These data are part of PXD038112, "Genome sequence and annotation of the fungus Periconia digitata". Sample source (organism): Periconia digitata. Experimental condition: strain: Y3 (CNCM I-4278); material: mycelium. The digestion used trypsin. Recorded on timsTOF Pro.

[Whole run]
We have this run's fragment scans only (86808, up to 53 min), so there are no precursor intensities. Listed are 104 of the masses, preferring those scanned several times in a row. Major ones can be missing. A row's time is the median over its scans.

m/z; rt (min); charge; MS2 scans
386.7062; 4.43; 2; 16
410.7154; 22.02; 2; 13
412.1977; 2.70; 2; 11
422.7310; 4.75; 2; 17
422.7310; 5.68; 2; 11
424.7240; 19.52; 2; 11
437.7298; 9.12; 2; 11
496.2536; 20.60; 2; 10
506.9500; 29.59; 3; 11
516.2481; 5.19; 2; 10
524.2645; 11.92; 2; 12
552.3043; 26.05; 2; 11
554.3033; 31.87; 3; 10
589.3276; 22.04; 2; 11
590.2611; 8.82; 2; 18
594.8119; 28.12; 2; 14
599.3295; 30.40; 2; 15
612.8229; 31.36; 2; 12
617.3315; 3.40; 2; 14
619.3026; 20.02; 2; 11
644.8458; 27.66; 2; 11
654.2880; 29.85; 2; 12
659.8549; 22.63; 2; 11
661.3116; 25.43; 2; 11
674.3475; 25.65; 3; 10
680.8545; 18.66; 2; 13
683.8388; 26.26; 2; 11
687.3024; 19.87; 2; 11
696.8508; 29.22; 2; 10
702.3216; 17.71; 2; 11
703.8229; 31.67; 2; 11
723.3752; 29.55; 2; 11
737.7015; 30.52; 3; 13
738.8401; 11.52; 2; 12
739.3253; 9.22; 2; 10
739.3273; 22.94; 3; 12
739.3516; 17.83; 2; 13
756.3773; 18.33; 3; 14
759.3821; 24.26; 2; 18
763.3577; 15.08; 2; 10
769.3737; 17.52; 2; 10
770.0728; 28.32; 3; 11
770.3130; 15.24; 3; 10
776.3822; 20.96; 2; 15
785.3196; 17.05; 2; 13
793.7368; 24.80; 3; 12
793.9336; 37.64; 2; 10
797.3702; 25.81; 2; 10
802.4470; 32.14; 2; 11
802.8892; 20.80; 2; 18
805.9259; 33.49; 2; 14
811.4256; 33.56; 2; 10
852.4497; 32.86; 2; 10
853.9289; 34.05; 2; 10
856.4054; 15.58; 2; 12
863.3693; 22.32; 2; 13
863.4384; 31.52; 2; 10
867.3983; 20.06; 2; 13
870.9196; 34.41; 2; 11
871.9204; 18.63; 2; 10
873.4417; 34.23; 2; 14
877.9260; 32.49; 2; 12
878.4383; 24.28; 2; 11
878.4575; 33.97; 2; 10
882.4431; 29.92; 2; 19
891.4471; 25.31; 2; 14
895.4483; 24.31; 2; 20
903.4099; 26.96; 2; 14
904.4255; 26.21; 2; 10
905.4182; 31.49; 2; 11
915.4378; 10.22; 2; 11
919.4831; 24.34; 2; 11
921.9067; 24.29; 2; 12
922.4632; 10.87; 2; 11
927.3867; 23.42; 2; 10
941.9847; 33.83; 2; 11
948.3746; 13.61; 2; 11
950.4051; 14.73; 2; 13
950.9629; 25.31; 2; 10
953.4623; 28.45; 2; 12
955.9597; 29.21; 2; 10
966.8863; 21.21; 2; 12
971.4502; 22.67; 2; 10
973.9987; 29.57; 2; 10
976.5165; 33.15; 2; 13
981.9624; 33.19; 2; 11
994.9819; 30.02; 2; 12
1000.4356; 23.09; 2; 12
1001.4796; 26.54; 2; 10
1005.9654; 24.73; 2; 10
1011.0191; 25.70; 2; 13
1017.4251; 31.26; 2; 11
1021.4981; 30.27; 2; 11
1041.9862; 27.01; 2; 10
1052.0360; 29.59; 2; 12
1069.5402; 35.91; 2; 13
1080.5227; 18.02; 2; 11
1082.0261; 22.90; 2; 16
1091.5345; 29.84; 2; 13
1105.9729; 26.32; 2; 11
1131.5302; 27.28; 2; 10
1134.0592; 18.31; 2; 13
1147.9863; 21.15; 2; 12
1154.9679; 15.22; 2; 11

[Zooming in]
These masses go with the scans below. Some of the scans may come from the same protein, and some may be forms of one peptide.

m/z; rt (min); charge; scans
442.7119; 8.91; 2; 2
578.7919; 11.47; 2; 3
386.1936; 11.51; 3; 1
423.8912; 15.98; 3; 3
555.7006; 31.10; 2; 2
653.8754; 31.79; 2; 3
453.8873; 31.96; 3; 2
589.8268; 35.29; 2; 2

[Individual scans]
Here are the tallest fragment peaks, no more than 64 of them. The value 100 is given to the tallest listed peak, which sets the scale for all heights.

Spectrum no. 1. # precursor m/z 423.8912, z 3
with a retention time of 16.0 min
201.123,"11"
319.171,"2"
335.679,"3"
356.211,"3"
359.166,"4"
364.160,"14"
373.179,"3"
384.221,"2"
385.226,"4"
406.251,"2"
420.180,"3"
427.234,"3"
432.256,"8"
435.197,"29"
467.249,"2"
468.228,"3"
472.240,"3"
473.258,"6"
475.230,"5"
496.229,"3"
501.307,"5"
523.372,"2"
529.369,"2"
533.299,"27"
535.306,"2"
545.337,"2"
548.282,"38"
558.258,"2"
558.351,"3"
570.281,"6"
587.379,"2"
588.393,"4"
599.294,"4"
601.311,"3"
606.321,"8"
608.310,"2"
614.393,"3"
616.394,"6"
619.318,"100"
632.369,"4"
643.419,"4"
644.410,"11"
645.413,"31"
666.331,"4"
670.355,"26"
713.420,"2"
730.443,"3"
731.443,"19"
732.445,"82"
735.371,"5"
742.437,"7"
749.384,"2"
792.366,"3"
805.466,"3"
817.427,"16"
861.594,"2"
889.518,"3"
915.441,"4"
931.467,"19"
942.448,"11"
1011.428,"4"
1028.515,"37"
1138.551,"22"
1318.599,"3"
Ions assigned:
m/z 335.679: y6²⁺
m/z 359.166: internal PNF
m/z 496.229: internal PNFH
m/z 533.299: y5
m/z 548.282: b10²⁺
m/z 570.281: y10-NH3²⁺
m/z 666.331: internal PNFHGI
m/z 670.355: y6
m/z 817.427: y7
m/z 931.467: y8
m/z 1028.515: y9
m/z 1138.551: y10-H2O
Top hit: IQPNFHGITSR
Confidence: 99%
From: Uncharacterized protein (PDIGIT_LOCUS4194, A0A9W4UAH7)

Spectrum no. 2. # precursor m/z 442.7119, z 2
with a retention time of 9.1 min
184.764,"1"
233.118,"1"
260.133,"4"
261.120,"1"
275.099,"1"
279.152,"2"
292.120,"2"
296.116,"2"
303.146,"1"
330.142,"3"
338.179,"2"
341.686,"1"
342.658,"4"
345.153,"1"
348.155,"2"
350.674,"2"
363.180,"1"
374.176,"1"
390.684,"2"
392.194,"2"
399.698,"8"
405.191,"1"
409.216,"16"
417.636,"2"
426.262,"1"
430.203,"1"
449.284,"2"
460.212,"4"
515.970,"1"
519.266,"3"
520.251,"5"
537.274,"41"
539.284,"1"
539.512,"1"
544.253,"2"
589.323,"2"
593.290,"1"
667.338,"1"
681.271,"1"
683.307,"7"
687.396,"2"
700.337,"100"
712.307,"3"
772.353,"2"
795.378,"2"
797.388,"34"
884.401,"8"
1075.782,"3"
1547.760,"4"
Ions assigned:
m/z 261.120: internal PY
m/z 330.142: b3-H2O
m/z 338.179: y2
m/z 348.155: b3
m/z 350.674: y5²⁺
m/z 390.684: y6-NH3²⁺
m/z 392.194: y3-NH3
m/z 409.216: y3
m/z 460.212: internal PYQA
m/z 519.266: y4-H2O
m/z 520.251: y4-NH3
m/z 537.274: y4
m/z 683.307: y5-NH3
m/z 700.337: y5
m/z 797.388: y6
Top hit: SPYQAYR
Confidence: 99%
From: Uncharacterized protein (PDIGIT_LOCUS4194, A0A9W4UAH7)

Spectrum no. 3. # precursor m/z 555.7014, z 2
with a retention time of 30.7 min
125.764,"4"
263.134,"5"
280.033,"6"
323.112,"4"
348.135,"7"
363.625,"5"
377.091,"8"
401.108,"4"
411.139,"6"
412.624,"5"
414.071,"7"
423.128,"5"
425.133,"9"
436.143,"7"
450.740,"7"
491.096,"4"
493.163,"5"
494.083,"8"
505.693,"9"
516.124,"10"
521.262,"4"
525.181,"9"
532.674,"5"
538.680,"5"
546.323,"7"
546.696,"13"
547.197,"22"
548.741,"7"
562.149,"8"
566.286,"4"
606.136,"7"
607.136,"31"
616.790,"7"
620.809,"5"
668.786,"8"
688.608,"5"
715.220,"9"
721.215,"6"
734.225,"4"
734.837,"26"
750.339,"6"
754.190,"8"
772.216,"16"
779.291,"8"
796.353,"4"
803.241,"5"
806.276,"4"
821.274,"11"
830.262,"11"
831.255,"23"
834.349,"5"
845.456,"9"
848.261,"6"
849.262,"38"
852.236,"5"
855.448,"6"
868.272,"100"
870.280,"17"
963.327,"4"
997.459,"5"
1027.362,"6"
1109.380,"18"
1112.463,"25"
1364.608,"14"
Ions assigned:
m/z 263.134: y2
m/z 546.696: precursor-H2O²⁺
m/z 547.197: precursor-NH3²⁺
m/z 566.286: b5
m/z 606.136: internal PPED[Cation:Fe]N
m/z 734.225: b6
m/z 754.190: y6-NH3
m/z 830.262: b7-H2O
m/z 848.261: b7
m/z 868.272: y7
Top hit: EIPPEDNPF plus an iron(III) ion in place of three protons (+52.911 Da), site not determined
Confidence: 90%
From: Uncharacterized protein (PDIGIT_LOCUS4194, A0A9W4UAH7)

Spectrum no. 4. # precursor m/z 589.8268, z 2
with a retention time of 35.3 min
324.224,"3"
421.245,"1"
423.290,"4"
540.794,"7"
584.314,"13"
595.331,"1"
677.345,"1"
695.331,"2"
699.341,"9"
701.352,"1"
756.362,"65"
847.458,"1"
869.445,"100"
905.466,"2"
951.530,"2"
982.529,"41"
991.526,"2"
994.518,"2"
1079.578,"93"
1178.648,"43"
Ions assigned:
m/z 324.224: internal PIL
m/z 423.290: b4
m/z 584.314: y4
m/z 699.341: y5
m/z 756.362: y6
m/z 869.445: y7
m/z 905.466: b8
m/z 982.529: y8
m/z 1079.578: y9
m/z 1178.648: precursor
Top hit: VPILGDYFVR
Confidence: 99%
From: Uncharacterized protein (PDIGIT_LOCUS4194, A0A9W4UAH7)

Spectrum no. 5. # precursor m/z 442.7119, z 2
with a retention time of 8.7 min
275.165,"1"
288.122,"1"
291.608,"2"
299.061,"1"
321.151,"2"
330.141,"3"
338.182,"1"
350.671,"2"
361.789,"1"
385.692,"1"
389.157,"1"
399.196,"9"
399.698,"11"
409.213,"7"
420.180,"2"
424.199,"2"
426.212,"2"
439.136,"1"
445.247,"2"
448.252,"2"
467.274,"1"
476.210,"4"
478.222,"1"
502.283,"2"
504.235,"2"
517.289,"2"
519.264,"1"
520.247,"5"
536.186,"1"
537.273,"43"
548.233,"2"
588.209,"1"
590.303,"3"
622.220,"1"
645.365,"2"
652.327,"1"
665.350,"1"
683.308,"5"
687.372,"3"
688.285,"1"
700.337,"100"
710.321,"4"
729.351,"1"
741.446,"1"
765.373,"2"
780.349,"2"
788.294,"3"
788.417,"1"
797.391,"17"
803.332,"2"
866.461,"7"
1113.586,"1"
Same precursor as scan 2 and at about the same time. The peaks in common include that scan's y2, y3, y4, y5, y5²⁺ and y6.
Ions assigned:
m/z 321.151: y2-NH3
m/z 330.141: b3-H2O
m/z 338.182: y2
m/z 350.671: y5²⁺
m/z 399.196: y6²⁺
m/z 409.213: y3
m/z 476.210: b4
m/z 519.264: y4-H2O
m/z 520.247: y4-NH3
m/z 537.273: y4
m/z 683.308: y5-NH3
m/z 700.337: y5
m/z 710.321: b6
m/z 780.349: y6-NH3
m/z 797.391: y6
Top hit: SPYQAYR
Confidence: 99%
From: Uncharacterized protein (PDIGIT_LOCUS4194, A0A9W4UAH7)

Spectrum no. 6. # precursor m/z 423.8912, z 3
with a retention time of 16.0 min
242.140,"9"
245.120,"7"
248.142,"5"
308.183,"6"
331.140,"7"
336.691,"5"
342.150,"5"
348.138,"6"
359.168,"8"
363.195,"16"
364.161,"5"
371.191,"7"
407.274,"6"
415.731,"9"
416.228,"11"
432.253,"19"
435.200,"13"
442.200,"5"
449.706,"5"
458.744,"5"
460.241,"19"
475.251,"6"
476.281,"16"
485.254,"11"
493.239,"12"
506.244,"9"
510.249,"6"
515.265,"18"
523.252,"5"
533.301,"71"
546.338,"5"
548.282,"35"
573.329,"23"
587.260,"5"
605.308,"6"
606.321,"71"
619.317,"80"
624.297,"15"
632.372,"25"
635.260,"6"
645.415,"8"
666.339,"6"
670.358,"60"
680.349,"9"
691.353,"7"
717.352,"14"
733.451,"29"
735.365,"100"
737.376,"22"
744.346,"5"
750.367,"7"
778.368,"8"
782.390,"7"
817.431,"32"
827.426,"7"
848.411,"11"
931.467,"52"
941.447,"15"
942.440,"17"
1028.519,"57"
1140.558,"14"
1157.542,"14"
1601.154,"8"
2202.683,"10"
The same precursor as scan 1 and at about the same time. The peaks in common include scan 1's b10²⁺, y5, y6, y7, y8 and y9.
Ions assigned:
m/z 245.120: y2-NH3
m/z 359.168: internal PNF
m/z 363.195: y3
m/z 476.281: y4
m/z 506.244: y9-NH3²⁺
m/z 533.301: y5
m/z 548.282: b10²⁺
m/z 670.358: y6
m/z 737.376: b6
m/z 817.431: y7
m/z 931.467: y8
m/z 1028.519: y9
Top hit: IQPNFHGITSR
Confidence: 99%
From: Uncharacterized protein (PDIGIT_LOCUS4194, A0A9W4UAH7)

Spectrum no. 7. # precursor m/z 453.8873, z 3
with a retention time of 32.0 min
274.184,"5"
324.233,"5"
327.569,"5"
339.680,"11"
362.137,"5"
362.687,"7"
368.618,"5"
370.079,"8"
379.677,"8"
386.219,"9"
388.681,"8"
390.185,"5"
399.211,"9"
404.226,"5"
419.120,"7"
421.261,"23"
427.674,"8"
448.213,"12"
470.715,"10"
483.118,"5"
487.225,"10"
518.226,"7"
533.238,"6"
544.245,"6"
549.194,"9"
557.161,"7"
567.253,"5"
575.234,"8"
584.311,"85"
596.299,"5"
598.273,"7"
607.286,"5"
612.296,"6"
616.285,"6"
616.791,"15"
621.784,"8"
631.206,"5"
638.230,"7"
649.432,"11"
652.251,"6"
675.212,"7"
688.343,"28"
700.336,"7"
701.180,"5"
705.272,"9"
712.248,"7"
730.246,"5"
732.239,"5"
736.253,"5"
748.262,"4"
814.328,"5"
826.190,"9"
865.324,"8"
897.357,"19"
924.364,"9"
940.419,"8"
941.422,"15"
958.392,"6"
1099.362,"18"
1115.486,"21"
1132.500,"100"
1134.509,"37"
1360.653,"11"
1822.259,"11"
Ions assigned:
m/z 274.184: y2
m/z 379.677: b7-H2O²⁺
m/z 388.681: b7²⁺
m/z 404.226: y3-NH3
m/z 421.261: y3
m/z 448.213: precursor-NH3³⁺
m/z 518.226: y8²⁺
m/z 584.311: y4
m/z 607.286: y10-H2O²⁺
m/z 616.285: y10²⁺
m/z 712.248: internal PILGD[Cation:Fe]Y
m/z 1115.486: y9-NH3
m/z 1132.500: y9
Top hit: KVPILGDYFVR with an iron(III) ion in place of three protons (+52.911 Da); the site is not settled
Confidence: 90%
From: Uncharacterized protein (PDIGIT_LOCUS4194, A0A9W4UAH7)

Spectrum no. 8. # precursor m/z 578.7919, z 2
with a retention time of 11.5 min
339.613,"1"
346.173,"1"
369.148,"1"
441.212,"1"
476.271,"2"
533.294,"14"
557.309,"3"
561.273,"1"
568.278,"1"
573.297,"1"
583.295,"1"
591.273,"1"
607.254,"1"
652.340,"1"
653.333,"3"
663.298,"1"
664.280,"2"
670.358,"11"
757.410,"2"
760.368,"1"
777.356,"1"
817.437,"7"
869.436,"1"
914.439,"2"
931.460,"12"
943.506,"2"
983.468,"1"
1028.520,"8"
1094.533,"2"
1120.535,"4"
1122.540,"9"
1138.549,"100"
Compared with scan 1, the neutral mass is about 113.08 Da lighter. Shared peaks include scan 1's y5, y6, y7, y8 and y9.
Ions assigned:
m/z 346.173: y3-NH3
m/z 476.271: y4
m/z 533.294: y5
m/z 607.254: b5-NH3
m/z 652.340: y6-H2O
m/z 653.333: y6-NH3
m/z 663.298: b6-H2O
m/z 664.280: b6-NH3
m/z 670.358: y6
m/z 777.356: b7-NH3
m/z 817.437: y7
m/z 914.439: y8-NH3
m/z 931.460: y8
m/z 1028.520: y9
Top hit: QPNFHGITSR
Confidence: 99%
From: Uncharacterized protein (PDIGIT_LOCUS4194, A0A9W4UAH7)

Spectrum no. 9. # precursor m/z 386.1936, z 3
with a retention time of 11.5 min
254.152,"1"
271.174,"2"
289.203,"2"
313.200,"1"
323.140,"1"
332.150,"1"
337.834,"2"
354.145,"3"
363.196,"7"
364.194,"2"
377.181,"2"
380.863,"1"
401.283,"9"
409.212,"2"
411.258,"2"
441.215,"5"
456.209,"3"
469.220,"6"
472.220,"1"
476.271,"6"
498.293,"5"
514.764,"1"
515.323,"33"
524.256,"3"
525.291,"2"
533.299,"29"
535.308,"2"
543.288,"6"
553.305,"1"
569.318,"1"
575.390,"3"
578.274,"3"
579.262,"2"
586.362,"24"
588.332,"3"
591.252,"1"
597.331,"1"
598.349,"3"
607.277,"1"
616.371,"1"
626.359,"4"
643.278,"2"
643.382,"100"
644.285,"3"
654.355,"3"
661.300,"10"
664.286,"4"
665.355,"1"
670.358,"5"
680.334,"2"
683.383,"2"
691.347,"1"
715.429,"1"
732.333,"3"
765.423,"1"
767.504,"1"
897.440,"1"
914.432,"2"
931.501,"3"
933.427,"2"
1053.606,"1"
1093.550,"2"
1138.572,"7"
Compared with scan 6, this peptide measures about 113.09 Da lighter. The peaks in common include that scan's y3, y5 and y6.
Ions assigned:
m/z 332.150: b6-H2O²⁺
m/z 363.196: y3
m/z 409.212: y7²⁺
m/z 469.220: b4-H2O
m/z 514.764: y9²⁺
m/z 533.299: y5
m/z 670.358: y6
Top hit: QPNFHGITSR
Confidence: 99%
From: Uncharacterized protein (PDIGIT_LOCUS4194, A0A9W4UAH7)

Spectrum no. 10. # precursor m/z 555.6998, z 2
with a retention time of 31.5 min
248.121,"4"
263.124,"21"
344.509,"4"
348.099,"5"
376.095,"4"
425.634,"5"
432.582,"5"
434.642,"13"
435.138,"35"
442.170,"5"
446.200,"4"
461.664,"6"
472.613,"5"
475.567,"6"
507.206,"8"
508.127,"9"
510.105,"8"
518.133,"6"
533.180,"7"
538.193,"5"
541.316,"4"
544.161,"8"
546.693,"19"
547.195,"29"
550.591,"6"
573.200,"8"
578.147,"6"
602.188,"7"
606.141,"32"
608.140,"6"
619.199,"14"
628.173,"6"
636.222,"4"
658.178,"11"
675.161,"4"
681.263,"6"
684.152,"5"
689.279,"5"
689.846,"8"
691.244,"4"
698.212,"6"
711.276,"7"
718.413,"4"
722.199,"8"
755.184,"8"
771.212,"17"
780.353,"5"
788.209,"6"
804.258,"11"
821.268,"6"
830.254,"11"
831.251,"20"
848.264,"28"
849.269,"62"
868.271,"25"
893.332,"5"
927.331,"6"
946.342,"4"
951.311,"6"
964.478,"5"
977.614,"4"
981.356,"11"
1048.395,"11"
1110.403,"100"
Ions assigned:
m/z 546.693: precursor-H2O²⁺
m/z 547.195: precursor-NH3²⁺
m/z 606.141: internal PPE[Cation:Fe]DN
m/z 619.199: b5
m/z 771.212: y6
m/z 830.254: b7-H2O
m/z 831.251: b7-NH3
m/z 848.264: b7
m/z 868.271: y7
m/z 981.356: y8
m/z 1110.403: precursor
Top hit: EIPPEDNPF, carrying an iron(III) ion in place of three protons (+52.911 Da) at an undetermined site
Confidence: 90%
From: Uncharacterized protein (PDIGIT_LOCUS4194, A0A9W4UAH7)

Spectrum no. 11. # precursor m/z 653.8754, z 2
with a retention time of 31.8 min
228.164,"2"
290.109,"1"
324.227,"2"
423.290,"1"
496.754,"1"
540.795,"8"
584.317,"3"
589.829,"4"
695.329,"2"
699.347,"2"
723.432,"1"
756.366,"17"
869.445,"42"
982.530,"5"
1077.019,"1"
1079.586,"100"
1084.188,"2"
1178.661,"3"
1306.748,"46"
Against scan 7, this peptide measures about 52.90 Da lighter. The peaks in common include that scan's y4. Shifted by that mass, divided by the ion's charge: that scan's y9 to 1079.586, y10²⁺ to 589.829.
Ions assigned:
m/z 324.227: internal PIL
m/z 584.317: y4
m/z 589.829: y10²⁺
m/z 699.347: y5
m/z 723.432: b7
m/z 756.366: y6
m/z 869.445: y7
m/z 982.530: y8
m/z 1079.586: y9
m/z 1178.661: y10
m/z 1306.748: precursor
Top hit: KVPILGDYFVR
Confidence: 99%
From: Uncharacterized protein (PDIGIT_LOCUS4194, A0A9W4UAH7)

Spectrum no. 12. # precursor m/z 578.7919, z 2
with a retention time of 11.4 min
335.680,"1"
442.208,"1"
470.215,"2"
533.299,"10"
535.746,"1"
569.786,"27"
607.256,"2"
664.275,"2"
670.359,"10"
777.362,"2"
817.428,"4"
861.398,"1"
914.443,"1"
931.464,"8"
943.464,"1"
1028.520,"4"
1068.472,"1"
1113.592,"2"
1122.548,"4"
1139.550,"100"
The same precursor as scan 8 and at about the same time. Shared peaks include scan 8's y5, y6, y7, y8 and y9.
Ions assigned:
m/z 335.680: y6²⁺
m/z 533.299: y5
m/z 569.786: precursor-H2O²⁺
m/z 607.256: b5-NH3
m/z 664.275: b6-NH3
m/z 670.359: y6
m/z 777.362: b7-NH3
m/z 817.428: y7
m/z 914.443: y8-NH3
m/z 931.464: y8
m/z 1028.520: y9
Top hit: QPNFHGITSR
Confidence: 99%
From: Uncharacterized protein (PDIGIT_LOCUS4194, A0A9W4UAH7)

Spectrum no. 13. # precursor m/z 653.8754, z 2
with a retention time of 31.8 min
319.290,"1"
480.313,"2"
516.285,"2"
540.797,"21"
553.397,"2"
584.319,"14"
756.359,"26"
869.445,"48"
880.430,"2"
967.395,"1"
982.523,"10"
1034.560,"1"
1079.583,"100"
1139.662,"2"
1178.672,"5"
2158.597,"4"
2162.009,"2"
Same precursor as scan 11 and at about the same time. Recurring here: that scan's y4, y6, y7, y8, y9 and y10.
Ions assigned:
m/z 584.319: y4
m/z 756.359: y6
m/z 869.445: y7
m/z 982.523: y8
m/z 1079.583: y9
m/z 1178.672: y10
Top hit: KVPILGDYFVR
Confidence: 99%
From: Uncharacterized protein (PDIGIT_LOCUS4194, A0A9W4UAH7)

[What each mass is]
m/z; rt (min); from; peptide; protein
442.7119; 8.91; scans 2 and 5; SPYQAYR; Uncharacterized protein (A0A9W4UAH7)
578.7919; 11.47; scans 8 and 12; QPNFHGITSR; Uncharacterized protein (A0A9W4UAH7)
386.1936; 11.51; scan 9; QPNFHGITSR; Uncharacterized protein (A0A9W4UAH7)
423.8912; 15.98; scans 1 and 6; IQPNFHGITSR; Uncharacterized protein (A0A9W4UAH7)
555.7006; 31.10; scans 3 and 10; EIPPEDNPF + an iron(III) ion in place of three protons (+52.911 Da) (site open); Uncharacterized protein (A0A9W4UAH7)
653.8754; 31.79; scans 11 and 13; KVPILGDYFVR; Uncharacterized protein (A0A9W4UAH7)
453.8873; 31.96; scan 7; KVPILGDYFVR + an iron(III) ion in place of three protons (+52.911 Da) (site open); Uncharacterized protein (A0A9W4UAH7)
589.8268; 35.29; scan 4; VPILGDYFVR; Uncharacterized protein (A0A9W4UAH7)

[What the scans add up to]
- Scans 1, 2, 3, 4, 5, 6, 7, 8, 9, 10, 11, 12 and 13: 6 peptides of Uncharacterized protein (PDIGIT_LOCUS4194, A0A9W4UAH7). These scans cover residues 122-128, 137-147 and 184-203 of its 203 residues.